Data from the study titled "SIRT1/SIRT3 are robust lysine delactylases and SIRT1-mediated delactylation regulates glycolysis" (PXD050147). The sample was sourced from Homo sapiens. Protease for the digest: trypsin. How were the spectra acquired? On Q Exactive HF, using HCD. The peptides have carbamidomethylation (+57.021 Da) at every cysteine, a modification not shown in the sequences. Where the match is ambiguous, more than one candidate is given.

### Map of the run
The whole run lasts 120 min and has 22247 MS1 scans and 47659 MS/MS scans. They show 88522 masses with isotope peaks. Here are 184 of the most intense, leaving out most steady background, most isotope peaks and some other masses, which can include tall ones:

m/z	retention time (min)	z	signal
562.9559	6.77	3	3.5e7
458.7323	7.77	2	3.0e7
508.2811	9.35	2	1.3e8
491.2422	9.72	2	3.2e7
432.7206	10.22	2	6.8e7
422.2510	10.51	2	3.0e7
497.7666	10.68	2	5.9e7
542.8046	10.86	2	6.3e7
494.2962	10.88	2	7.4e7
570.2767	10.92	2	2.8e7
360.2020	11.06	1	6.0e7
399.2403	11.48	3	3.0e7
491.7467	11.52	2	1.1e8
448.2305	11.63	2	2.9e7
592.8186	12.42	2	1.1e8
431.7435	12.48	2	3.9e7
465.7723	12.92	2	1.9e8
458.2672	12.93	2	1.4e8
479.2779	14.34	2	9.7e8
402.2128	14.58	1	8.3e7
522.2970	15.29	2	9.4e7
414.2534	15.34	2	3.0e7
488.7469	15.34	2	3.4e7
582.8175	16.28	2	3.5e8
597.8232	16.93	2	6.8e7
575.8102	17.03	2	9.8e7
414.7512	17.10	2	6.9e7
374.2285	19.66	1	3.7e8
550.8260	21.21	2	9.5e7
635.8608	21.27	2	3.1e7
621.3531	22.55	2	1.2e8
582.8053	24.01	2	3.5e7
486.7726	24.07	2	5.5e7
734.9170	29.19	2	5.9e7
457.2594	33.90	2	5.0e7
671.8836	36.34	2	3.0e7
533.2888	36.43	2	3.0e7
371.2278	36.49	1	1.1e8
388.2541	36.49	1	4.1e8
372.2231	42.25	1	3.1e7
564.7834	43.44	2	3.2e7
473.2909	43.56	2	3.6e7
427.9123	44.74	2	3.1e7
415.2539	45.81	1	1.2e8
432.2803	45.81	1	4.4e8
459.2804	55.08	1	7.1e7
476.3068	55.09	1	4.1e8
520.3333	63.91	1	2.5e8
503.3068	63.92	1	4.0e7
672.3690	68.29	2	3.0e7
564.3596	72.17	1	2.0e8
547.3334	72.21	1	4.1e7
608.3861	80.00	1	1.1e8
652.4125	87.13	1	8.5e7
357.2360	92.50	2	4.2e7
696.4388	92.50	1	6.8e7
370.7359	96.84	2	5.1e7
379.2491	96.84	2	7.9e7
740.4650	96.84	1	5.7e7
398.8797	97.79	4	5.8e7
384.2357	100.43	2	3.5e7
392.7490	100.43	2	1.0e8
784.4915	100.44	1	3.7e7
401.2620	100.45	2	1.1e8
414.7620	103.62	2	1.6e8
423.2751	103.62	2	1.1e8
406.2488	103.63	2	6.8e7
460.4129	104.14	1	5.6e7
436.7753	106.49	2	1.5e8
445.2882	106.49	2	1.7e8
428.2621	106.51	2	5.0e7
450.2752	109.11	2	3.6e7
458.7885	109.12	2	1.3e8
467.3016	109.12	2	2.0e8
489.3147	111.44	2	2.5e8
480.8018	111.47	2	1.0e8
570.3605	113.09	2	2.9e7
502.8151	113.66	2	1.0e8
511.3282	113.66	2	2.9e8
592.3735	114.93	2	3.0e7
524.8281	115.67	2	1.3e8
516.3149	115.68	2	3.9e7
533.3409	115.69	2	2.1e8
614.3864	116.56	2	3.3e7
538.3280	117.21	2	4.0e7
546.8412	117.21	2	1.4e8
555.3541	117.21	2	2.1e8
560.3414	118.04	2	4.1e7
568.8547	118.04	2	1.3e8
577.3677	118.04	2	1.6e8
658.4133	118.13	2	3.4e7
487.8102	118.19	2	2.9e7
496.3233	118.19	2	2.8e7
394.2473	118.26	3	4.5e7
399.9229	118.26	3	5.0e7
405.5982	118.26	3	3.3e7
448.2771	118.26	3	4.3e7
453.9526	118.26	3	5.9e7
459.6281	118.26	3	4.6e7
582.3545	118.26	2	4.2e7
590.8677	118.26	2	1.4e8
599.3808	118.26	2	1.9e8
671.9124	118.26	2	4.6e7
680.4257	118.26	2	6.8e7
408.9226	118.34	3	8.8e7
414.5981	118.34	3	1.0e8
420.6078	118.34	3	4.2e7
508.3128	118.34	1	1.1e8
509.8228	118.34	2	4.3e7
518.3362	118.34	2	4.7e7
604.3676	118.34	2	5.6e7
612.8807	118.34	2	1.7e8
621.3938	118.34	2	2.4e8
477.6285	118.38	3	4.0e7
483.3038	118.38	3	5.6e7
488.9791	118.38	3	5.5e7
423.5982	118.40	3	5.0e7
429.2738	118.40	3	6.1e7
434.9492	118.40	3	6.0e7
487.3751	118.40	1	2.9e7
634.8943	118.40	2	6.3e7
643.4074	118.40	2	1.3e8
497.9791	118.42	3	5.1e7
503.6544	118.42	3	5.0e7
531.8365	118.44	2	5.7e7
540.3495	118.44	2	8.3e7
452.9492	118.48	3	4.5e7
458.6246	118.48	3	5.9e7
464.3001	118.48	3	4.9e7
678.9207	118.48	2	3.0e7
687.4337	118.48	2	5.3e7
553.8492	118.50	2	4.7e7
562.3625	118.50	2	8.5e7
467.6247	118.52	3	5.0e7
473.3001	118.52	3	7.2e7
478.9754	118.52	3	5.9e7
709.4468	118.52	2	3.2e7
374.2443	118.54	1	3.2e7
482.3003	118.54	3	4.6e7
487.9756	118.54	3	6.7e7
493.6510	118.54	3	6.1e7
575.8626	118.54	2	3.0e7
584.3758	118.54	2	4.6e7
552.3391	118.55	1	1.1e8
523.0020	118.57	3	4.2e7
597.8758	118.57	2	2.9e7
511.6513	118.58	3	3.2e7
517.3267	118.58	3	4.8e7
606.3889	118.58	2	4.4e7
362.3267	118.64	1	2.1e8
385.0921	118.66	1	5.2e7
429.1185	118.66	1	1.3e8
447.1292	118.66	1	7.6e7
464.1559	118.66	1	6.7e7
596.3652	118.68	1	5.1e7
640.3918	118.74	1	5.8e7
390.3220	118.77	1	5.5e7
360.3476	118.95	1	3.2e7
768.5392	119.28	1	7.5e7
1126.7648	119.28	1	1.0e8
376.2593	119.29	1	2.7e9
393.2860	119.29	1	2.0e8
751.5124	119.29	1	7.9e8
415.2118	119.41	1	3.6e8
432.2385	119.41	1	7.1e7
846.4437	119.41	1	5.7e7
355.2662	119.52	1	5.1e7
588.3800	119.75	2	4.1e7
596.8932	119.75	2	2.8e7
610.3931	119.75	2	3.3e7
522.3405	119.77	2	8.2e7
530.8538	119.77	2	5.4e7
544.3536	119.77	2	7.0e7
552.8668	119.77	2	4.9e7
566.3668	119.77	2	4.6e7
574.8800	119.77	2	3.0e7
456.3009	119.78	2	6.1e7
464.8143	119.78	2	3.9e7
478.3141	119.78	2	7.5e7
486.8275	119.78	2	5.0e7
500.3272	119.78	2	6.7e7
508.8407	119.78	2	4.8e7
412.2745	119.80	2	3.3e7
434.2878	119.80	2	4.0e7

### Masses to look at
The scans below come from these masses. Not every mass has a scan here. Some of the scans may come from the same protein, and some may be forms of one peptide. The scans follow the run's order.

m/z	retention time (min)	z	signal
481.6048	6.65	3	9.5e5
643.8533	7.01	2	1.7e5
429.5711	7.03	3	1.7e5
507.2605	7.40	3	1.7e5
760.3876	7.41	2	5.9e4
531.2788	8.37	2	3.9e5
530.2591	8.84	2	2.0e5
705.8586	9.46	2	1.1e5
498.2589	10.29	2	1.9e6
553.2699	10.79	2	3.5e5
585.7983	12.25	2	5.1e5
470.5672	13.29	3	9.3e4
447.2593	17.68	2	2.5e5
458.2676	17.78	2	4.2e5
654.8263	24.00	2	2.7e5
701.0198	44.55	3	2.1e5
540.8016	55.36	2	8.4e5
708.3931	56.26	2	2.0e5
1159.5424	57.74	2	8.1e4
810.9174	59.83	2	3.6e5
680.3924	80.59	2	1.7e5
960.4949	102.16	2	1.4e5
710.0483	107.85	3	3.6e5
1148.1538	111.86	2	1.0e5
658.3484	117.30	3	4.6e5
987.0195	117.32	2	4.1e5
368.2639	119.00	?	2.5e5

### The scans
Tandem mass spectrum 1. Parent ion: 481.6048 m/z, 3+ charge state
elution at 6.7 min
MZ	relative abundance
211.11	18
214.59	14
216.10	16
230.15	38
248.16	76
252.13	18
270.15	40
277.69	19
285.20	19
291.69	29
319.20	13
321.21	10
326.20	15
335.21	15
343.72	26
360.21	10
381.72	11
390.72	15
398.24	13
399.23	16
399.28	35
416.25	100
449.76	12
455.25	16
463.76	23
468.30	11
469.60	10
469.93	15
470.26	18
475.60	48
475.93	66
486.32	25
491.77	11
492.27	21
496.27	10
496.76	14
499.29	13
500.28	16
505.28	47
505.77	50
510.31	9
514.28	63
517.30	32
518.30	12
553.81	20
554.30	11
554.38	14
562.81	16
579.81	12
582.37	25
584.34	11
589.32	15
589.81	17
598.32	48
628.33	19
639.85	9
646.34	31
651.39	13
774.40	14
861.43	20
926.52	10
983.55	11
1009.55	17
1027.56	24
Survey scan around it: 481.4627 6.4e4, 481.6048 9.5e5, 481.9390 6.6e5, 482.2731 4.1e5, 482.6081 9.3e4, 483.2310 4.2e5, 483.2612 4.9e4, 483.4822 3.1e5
Peak identities: y2+ +TK at 248.16; y3+ +A at 319.20; y4+ +P at 416.25; y5+ +T at 517.30; y6+ +E at 646.34; y7+ +Q at 774.40; y8+ +S at 861.43; y10++ +PK(lac) at 579.81; b2+ +RK at 285.20; b4+ +PK(lac) at 582.37; b4++ at 291.69; b5++ +S at 335.21; b6++ +Q at 399.23; b7+ +E at 926.52; b7++ at 463.76; b8+ +T at 1027.56; b8++ at 514.28; b9++ +P at 562.81; b10++ +A at 598.32; y2-H2O+ at 230.15; y4-H2O+ at 398.24; y5-H2O+ at 499.29; y6-H2O+ at 628.33; b5-H2O+ at 651.39; b5-H2O++ at 326.20; b6-NH3++ at 390.72; b7-NH3++ at 455.25; b8-H2O+ at 1009.55; b8-H2O++ at 505.28; b8-NH3++ at 505.77; b9-H2O++ at 553.81; b9-NH3++ at 554.30; b10-H2O++ at 589.32; b10-NH3++ at 589.81; b11-H2O++ at 639.85; a4+ at 554.38; prec-H2O+++ at 475.60; prec-NH3+++ at 475.93; int. SQ at 216.10; int. TPA-H2O at 252.13; int. TPA at 270.15
Leading candidate: RKPK(lac)SQETPATK (85%)
From: U1 small nuclear ribonucleoprotein A (SNRPA, P09012)

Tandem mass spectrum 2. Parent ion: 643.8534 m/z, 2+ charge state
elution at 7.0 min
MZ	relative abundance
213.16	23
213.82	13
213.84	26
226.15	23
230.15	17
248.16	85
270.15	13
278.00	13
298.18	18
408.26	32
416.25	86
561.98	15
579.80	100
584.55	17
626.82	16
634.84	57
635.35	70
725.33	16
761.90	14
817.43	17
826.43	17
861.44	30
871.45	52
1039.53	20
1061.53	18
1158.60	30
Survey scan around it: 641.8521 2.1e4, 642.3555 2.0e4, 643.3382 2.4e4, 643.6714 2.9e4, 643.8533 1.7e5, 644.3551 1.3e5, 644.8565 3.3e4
Compared with scan 1, the neutral mass is about 156.10 Da lighter. The peaks in common include scan 1's y2+, y4+, y8+ and y10++. Shifted by that mass: scan 1's b8+ to 871.45 (b7+ here).
Peak identities: y2+ +TK at 248.16; y4+ +PA at 416.25; y8+ at 861.44; y9+ +K(lac) at 1061.53; y10+ +P at 1158.60; y10++ at 579.80; b2+ +KP at 226.15; b7+ at 871.45; b9+ +PA at 1039.53; y2-H2O+ at 230.15; b3-H2O+ at 408.26; prec-H2O++ at 634.84; prec-NH3++ at 635.35; int. TPA at 270.15; int. PK(lac) at 298.18
Leading candidate: KPK(lac)SQETPATK (90%)
From: U1 small nuclear ribonucleoprotein A (SNRPA, P09012)

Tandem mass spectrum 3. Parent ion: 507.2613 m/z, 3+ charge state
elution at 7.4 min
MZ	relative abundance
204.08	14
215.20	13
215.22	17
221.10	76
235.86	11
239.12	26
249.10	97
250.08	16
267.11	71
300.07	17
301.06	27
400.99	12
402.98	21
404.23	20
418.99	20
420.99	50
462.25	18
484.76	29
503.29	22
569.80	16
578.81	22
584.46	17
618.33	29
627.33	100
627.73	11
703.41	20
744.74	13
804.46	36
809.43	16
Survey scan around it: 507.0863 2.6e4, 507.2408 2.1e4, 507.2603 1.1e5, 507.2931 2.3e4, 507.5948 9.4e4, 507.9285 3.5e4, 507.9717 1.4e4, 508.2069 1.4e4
Peak identities: y3+ +TQR at 404.23; y4+ +V at 503.29; y5+ +K(lac) at 703.41; y6+ +T at 804.46; y10++ at 578.81; y11++ +P at 627.33; b2+ +EH at 267.11; y7-H2O++ at 462.25; y10-H2O++ at 569.80; y11-H2O++ at 618.33; b2-H2O+ at 249.10; a2+ at 239.12
Leading candidate: EHPGGTHTK(lac)VTQR (90%)
From: Corepressor interacting with RBPJ 1 (CIR1, Q86X95)

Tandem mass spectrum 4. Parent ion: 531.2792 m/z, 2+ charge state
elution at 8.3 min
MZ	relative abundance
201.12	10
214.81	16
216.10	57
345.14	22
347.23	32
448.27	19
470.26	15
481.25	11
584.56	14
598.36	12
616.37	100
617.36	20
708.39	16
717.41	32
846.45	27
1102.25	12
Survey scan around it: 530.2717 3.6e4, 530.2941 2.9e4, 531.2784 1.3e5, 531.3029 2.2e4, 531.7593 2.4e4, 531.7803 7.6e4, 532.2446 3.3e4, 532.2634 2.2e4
Peak identities: y2+ +K(lac)K at 347.23; y3+ +T at 448.27; y5+ +PA at 616.37; y6+ +T at 717.41; y7+ +E at 846.45; b2+ +SQ at 216.10; b3+ +E at 345.14; y5-H2O+ at 598.36; int. PATK(lac) at 470.26
Leading candidate: SQETPATK(lac)K (85%); alternatively SQETPATKK(lac) (5%)
From: U1 small nuclear ribonucleoprotein A (SNRPA, P09012)

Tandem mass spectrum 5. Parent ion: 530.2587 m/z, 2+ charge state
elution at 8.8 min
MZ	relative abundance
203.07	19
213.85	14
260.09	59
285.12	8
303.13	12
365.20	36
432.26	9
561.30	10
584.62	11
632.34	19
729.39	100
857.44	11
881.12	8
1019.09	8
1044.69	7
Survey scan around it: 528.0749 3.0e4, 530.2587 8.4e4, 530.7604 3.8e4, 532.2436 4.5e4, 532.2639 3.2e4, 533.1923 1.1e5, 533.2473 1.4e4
Peak identities: y3+ +GK(lac)R at 432.26; y4+ +E at 561.30; y5+ +A at 632.34; y6+ +P at 729.39; y6++ at 365.20; y8+ +GA at 857.44; b2+ +SD at 203.07; b3+ +G at 260.09
Leading candidate: SDGAPAEGK(lac)R (90%)
From: THO complex subunit 5 (THOC5, Q13769)

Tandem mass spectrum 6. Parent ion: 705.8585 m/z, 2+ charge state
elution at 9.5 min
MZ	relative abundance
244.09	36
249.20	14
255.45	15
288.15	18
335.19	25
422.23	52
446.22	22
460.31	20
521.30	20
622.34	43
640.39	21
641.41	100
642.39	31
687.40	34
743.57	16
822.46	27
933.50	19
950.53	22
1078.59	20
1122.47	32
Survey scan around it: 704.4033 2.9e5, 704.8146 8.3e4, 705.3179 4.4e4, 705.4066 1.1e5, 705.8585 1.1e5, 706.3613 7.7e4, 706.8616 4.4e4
Peak identities: y3+ +STK at 335.19; y4+ +S at 422.23; y5+ +V at 521.30; y6+ +T at 622.34; y7+ +K(lac) at 822.46; y8+ +Q at 950.53; y9+ +Q at 1078.59; y8-NH3+ at 933.50; b3-H2O+ at 244.09; int. TVS at 288.15
Leading candidate: SSSAQQK(lac)TVSSTK (90%)
From: Cation-independent mannose-6-phosphate receptor (IGF2R, P11717)

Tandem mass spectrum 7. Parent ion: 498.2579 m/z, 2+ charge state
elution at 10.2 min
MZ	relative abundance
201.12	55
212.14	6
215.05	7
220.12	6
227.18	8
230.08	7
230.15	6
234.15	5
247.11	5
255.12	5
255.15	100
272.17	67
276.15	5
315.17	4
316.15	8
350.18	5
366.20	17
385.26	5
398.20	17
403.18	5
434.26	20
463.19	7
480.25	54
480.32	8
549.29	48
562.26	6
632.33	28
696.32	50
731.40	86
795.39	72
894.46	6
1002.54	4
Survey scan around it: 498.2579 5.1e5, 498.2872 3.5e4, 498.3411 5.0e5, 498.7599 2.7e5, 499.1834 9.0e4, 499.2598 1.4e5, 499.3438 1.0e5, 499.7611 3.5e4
Peak identities: y2+ +SK at 234.15; y3+ +K(lac) at 434.26; y4+ +D at 549.29; y5+ +M(ox) at 696.32; y6+ +V at 795.39; y6++ at 398.20; y7+ +V at 894.46; b2+ +TV at 201.12; y5-CH4SO+ at 632.33; y6-CH4SO+ at 731.40; y6-CH4SO++ at 366.20; int. DK(lac)S at 403.18; int. M(ox)DK(lac) at 463.19
Leading candidate: TVVM(ox)DK(lac)SK (75%)
From: Scaffold attachment factor B1 (SAFB, Q15424) (or a close relative), if the peptide is right

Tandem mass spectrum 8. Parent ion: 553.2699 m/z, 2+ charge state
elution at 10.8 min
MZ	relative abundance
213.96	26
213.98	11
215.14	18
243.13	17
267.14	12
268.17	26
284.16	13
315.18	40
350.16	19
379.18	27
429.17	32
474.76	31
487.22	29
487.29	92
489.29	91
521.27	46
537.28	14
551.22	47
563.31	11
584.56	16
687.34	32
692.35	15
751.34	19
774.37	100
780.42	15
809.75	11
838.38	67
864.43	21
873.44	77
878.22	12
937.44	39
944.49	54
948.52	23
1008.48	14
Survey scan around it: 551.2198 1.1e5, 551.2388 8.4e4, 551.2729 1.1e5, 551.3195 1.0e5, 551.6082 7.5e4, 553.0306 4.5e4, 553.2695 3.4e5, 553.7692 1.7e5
Peak identities: y3+ +GM(ox)R at 379.18; y5+ +GD at 551.22; y6+ +K(lac) at 751.34; y7+ +S at 838.38; y8+ +V at 937.44; y9+ +A at 1008.48; b3+ +PAV at 268.17; y3-CH4SO+ at 315.18; y5-CH4SO+ at 487.22; y6-CH4SO+ at 687.34; y7-CH4SO+ at 774.37; y8-CH4SO+ at 873.44; y9-CH4SO+ at 944.49; prec-CH4SO++ at 521.27
Leading candidate: PAVSK(lac)GDGM(ox)R (90%)
From: AP-2 complex subunit alpha-1 (AP2A1, O95782) (or a close relative)

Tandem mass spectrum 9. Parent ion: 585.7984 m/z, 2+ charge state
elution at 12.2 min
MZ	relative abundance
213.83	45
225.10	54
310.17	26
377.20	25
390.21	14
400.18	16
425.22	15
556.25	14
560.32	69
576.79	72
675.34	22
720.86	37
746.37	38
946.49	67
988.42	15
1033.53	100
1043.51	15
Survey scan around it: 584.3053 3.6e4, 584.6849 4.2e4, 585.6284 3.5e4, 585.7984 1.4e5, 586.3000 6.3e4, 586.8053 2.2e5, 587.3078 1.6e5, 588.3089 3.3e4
Peak identities: y4+ at 390.21; y6+ +GL at 560.32; y7+ +D at 675.34; y8+ +A at 746.37; y9+ +K(lac) at 946.49; y10+ +S at 1033.53; b2+ +HS at 225.10; b3+ +K(lac) at 425.22; prec-H2O++ at 576.79
Leading candidate: HSK(lac)ADGLAGSR (90%)
From: Ataxin-1 (ATXN1, P54253)

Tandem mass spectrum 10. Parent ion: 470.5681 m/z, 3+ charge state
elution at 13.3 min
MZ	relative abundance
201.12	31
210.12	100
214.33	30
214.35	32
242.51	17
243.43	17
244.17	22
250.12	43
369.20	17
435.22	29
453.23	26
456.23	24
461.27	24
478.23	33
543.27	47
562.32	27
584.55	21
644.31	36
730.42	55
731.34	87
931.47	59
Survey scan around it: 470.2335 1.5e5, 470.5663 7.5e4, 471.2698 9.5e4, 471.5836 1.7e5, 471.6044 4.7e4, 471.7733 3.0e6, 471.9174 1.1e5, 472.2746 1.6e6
Peak identities: y3+ +GHR at 369.20; y4+ +S at 456.23; y5+ +S at 543.27; y6+ +T at 644.31; y7+ +S at 731.34; y8+ +K(lac) at 931.47; b2+ +SL at 201.12; b4+ +NY at 478.23
Leading candidate: SLNYK(lac)STSSGHR selected as M+1 (90%)
From: Zinc finger CCCH-type antiviral protein 1 (ZC3HAV1, Q7Z2W4)

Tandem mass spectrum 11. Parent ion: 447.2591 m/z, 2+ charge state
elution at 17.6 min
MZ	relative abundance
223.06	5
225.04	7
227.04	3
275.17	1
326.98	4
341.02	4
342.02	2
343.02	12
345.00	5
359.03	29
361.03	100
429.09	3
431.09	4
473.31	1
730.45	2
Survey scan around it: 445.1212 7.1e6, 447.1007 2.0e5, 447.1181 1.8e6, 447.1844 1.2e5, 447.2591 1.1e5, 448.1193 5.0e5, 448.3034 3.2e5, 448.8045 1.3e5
Peak identities: y3+ +GAK at 275.17; y5+ +VV at 473.31; y7+ +GK(lac) at 730.45
Leading candidate: YGK(lac)VVGAK (40%)
From: Scaffold attachment factor B1 (SAFB, Q15424) (or a close relative), if the peptide is right

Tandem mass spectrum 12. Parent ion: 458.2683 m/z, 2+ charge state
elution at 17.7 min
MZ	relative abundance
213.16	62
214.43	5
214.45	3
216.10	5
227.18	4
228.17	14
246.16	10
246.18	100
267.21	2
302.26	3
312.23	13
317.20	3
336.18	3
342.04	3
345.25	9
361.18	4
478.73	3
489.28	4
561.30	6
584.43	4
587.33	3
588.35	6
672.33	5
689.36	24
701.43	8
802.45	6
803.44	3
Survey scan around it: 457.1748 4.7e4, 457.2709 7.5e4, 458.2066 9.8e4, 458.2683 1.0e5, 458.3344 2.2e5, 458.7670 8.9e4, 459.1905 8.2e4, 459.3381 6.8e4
Peak identities: y2+ +AR at 246.16; y3+ +D at 361.18; y4+ +K(lac) at 561.30; y5+ +Q at 689.36; y6+ +L at 802.45; b2+ +LL at 227.18; y5-NH3+ at 672.33; y5-H2O++ at 336.18
Leading candidate: LLQK(lac)DAR (90%)
From: Polymerase delta-interacting protein 3 (POLDIP3, Q9BY77)

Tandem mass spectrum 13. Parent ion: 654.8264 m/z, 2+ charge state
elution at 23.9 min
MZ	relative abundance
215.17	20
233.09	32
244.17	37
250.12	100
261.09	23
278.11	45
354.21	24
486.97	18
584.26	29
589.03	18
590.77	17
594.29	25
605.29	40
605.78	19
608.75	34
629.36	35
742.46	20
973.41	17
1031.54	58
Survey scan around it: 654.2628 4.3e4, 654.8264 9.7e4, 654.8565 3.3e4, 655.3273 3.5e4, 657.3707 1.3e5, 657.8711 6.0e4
Peak identities: y2+ +PK at 244.17; y5+ +GK(lac)Q at 629.36; y9+ at 1031.54; b2+ +NY at 278.11; y3-H2O+ at 354.21; b2-NH3+ at 261.09; a2+ at 250.12
Leading candidate: NYSSDLGK(lac)QPK (40%)
From: Protein timeless homolog (TIMELESS, Q9UNS1), if the peptide is right

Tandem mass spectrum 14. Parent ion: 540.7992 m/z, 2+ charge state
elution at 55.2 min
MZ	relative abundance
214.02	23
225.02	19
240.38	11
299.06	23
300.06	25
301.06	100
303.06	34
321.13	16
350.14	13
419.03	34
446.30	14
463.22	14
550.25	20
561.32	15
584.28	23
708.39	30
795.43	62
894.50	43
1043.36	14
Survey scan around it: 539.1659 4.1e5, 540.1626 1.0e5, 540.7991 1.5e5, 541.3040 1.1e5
Peak identities: y3+ +K(lac)VK at 446.30; y4+ +D at 561.32; y5+ +F at 708.39; y6+ +S at 795.43; y7+ +V at 894.50; int. SFD at 350.14; int. FDK(lac) at 463.22; int. SFDK(lac) at 550.25
Leading candidate: SVVSFDK(lac)VK (80%); alternatively SVVSFDKVK(lac) (10%)
From: Scaffold attachment factor B1 (SAFB, Q15424)

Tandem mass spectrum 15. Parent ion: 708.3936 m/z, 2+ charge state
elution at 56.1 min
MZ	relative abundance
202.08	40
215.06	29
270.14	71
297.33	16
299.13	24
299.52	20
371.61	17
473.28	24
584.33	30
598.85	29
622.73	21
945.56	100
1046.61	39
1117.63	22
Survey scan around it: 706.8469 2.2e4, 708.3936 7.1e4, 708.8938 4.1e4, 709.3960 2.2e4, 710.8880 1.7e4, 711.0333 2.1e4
Peak identities: y8+ at 945.56; y8++ at 473.28; y9+ +T at 1046.61; y10+ +A at 1117.63; b2+ +SN at 202.08; b3+ +P at 299.13; y11-H2O++ at 598.85; int. PAT at 270.14
Leading candidate: SNPATPTSK(lac)LSLK (35%)
From: UPF0711 protein C18orf21 (C18orf21, Q32NC0), if the peptide is right

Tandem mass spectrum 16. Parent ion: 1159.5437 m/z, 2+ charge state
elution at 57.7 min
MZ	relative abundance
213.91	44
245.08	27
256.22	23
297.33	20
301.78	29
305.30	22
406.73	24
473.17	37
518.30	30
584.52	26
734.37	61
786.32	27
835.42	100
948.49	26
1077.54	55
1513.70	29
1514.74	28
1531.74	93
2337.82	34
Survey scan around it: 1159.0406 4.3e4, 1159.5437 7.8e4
Peak identities: y4+ at 518.30; y6+ +SE at 734.37; y7+ +T at 835.42; y8+ +I at 948.49; y9+ +E at 1077.54; y13+ at 1531.74; b8+ at 786.32; y13-H2O+ at 1513.70; y13-NH3+ at 1514.74; int. ED at 245.08
Leading candidate: AIEDEGGNPDEIEITSEGNK(lac)K selected as M+1 (40%)
From: Scaffold attachment factor B1 (SAFB, Q15424), if the peptide is right

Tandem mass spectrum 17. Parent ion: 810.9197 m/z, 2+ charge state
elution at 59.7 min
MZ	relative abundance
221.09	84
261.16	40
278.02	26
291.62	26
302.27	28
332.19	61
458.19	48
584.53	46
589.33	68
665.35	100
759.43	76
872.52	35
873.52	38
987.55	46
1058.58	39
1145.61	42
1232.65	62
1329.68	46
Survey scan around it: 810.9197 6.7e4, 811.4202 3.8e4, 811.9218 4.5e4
Peak identities: y3+ +GGK at 261.16; y4+ +A at 332.19; y6+ +GK(lac) at 589.33; y8+ +GL at 759.43; y9+ +L at 872.52; y10+ +D at 987.55; y11+ +A at 1058.58; y12+ +S at 1145.61; y13+ +S at 1232.65; y14++ +P at 665.35; b2+ +YG at 221.09; int. PSSAD at 458.19; y9+ iso1 at 873.52
Leading candidate: YGAPSSADLGLGK(lac)AGGK (90%)
From: Ataxin-1 (ATXN1, P54253)

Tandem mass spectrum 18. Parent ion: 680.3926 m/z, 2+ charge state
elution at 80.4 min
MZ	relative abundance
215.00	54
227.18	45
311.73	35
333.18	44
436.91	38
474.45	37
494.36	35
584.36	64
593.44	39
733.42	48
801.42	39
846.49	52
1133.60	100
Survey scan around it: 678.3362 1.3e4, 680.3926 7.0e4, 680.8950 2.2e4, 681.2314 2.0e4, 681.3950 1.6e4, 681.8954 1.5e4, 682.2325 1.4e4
Peak identities: y3+ +GEK at 333.18; y6+ +SK(lac)I at 733.42; y7+ +L at 846.49; y10+ +DTA at 1133.60; b2+ +IL at 227.18
Leading candidate: ILDTALSK(lac)IGEK (40%)
From: Porphobilinogen deaminase (HMBS, P08397), if the peptide is right

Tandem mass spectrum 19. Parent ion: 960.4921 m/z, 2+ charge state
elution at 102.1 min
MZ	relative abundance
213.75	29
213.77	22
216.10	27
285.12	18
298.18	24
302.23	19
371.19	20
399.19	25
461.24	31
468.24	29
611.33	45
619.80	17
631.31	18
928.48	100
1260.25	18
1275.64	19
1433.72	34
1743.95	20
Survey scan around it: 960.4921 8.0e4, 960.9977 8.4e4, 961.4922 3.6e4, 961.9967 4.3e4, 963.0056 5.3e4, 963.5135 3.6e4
Peak identities: y4+ at 468.24; y5+ +Y at 631.31; y7+ +PK(lac) at 928.48; y12+ at 1433.72; b2+ +QS at 216.10; b3-H2O+ at 285.12; b4-NH3+ at 399.19; int. PK(lac) at 298.18; int. PK(lac)Y at 461.24
Leading candidate: QSSLASASFLPK(lac)YFSSK (40%)
From: WD repeat domain phosphoinositide-interacting protein 3 (WDR45B, Q5MNZ6), if the peptide is right

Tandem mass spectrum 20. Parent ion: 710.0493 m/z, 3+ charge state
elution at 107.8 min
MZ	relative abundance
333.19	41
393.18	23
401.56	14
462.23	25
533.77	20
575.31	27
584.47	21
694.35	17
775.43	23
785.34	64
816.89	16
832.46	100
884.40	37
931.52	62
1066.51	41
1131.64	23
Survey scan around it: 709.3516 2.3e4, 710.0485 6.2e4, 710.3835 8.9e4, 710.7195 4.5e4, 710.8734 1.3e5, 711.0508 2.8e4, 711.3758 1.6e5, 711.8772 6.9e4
Peak identities: y3+ +GTR at 333.19; y4+ +E at 462.23; y5+ +L at 575.31; y6+ +K(lac) at 775.43; y7+ +G at 832.46; y8+ +V at 931.52; y10+ +SL at 1131.64; b7+ at 785.34; b7++ at 393.18; b8+ +V at 884.40; b10-H2O+ at 1066.51; b10-H2O++ at 533.77
Leading candidate: RDEPTGEVLSLVGK(lac)LEGTR (90%)
From: U5 small nuclear ribonucleoprotein 200 kDa helicase (SNRNP200, O75643)

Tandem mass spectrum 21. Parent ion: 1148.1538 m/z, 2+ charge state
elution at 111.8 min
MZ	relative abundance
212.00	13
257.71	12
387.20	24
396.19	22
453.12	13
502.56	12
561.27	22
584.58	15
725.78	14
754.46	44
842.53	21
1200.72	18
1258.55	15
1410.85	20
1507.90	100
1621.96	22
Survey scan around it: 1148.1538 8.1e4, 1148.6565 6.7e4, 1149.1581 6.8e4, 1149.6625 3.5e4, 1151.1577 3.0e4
Peak identities: y7+ at 842.53; y11+ at 1200.72; y13+ +PI at 1410.85; y14+ +P at 1507.90; y14++ at 754.46; y15+ +N at 1621.96; b6+ at 561.27; b5-H2O+ at 396.19; int. PAAF at 387.20
Leading candidate: SSPAAFINPPIGTVTPALK(lac)LTK (35%)
From: Polymerase delta-interacting protein 3 (POLDIP3, Q9BY77), if the peptide is right

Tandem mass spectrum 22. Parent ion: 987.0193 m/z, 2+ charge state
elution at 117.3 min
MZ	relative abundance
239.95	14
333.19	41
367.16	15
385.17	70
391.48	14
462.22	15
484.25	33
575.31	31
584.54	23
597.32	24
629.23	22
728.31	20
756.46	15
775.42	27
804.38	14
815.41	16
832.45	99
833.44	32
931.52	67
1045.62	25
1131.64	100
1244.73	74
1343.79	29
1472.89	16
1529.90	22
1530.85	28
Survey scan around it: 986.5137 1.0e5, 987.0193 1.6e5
Peak identities: y3+ +GTR at 333.19; y5+ +LE at 575.31; y6+ +K(lac) at 775.42; y7+ +G at 832.45; y8+ +V at 931.52; y10+ +SL at 1131.64; y11+ +L at 1244.73; y12+ +V at 1343.79; b6+ at 629.23; b7+ +V at 728.31; int. EPTG at 385.17; int. PTGEVL at 597.32
Leading candidate: DEPTGEVLSLVGK(lac)LEGTR selected as M+1 (40%)
From: U5 small nuclear ribonucleoprotein 200 kDa helicase (SNRNP200, O75643), if the peptide is right

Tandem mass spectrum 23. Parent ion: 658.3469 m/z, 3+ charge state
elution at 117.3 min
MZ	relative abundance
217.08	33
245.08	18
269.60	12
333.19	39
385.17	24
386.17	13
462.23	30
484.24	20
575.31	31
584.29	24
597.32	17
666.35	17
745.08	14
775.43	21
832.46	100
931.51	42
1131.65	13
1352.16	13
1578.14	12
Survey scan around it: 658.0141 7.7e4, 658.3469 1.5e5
Peak identities: y3+ +GTR at 333.19; y4+ +E at 462.23; y5+ +L at 575.31; y6+ +K(lac) at 775.43; y7+ +G at 832.46; y8+ +V at 931.51; b2+ +DE at 245.08; a2+ at 217.08; int. EPTG at 385.17; int. PTGEV at 484.24; int. PTGEVL at 597.32
Leading candidate: DEPTGEVLSLVGK(lac)LEGTR selected as M+1 (40%)
From: U5 small nuclear ribonucleoprotein 200 kDa helicase (SNRNP200, O75643), if the peptide is right

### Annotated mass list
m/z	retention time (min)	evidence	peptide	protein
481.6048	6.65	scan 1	RKPK(lac)SQETPATK	SNRPA
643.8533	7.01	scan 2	KPK(lac)SQETPATK	SNRPA
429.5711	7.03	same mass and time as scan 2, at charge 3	KPK(lac)SQETPATK	SNRPA
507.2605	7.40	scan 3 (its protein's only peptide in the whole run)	EHPGGTHTK(lac)VTQR	CIR1 (rests on one peptide)
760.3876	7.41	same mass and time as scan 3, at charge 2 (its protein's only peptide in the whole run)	EHPGGTHTK(lac)VTQR	CIR1 (rests on one peptide)
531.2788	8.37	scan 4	SQETPATK(lac)K (site uncertain)	SNRPA
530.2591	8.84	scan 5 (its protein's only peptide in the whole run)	SDGAPAEGK(lac)R	THOC5 (rests on one peptide)
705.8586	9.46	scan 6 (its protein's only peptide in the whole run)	SSSAQQK(lac)TVSSTK	IGF2R (rests on one peptide)
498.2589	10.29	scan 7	TVVM(ox)DK(lac)SK (uncertain)	SAFB (or a close relative), if the peptide is right
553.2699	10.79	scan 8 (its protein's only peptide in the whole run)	PAVSK(lac)GDGM(ox)R	AP2A1 (or a close relative) (rests on one peptide)
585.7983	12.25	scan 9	HSK(lac)ADGLAGSR	ATXN1
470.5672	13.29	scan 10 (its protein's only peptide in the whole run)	SLNYK(lac)STSSGHR selected as M+1	ZC3HAV1 (rests on one peptide)
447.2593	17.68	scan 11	YGK(lac)VVGAK (only a guess)	SAFB (or a close relative), if the peptide is right
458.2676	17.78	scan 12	LLQK(lac)DAR	POLDIP3
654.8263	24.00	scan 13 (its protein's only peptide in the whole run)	NYSSDLGK(lac)QPK (only a guess)	TIMELESS, if the peptide is right (rests on one peptide)
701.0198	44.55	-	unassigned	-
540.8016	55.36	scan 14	SVVSFDK(lac)VK (site uncertain)	SAFB
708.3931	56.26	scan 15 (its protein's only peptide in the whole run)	SNPATPTSK(lac)LSLK (only a guess)	C18orf21, if the peptide is right (rests on one peptide)
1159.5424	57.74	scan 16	AIEDEGGNPDEIEITSEGNK(lac)K selected as M+1 (only a guess)	SAFB, if the peptide is right
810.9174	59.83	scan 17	YGAPSSADLGLGK(lac)AGGK	ATXN1
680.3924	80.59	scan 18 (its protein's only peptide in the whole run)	ILDTALSK(lac)IGEK (only a guess)	HMBS, if the peptide is right (rests on one peptide)
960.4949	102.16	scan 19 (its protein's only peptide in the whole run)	QSSLASASFLPK(lac)YFSSK (only a guess)	WDR45B, if the peptide is right (rests on one peptide)
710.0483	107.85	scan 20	RDEPTGEVLSLVGK(lac)LEGTR	SNRNP200
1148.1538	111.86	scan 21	SSPAAFINPPIGTVTPALK(lac)LTK (only a guess)	POLDIP3, if the peptide is right
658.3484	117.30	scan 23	DEPTGEVLSLVGK(lac)LEGTR selected as M+1 (only a guess)	SNRNP200, if the peptide is right
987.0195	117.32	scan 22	DEPTGEVLSLVGK(lac)LEGTR selected as M+1 (only a guess)	SNRNP200, if the peptide is right
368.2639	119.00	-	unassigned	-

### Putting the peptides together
- Scans 1, 2 and 4: 3 peptides of U1 small nuclear ribonucleoprotein A (SNRPA, P09012). These scans cover residues 111-123 of its 282 residues.
- Scans 9 and 17: 2 peptides of Ataxin-1 (ATXN1, P54253). These scans cover residues 334-350 and 710-720 of its 815 residues.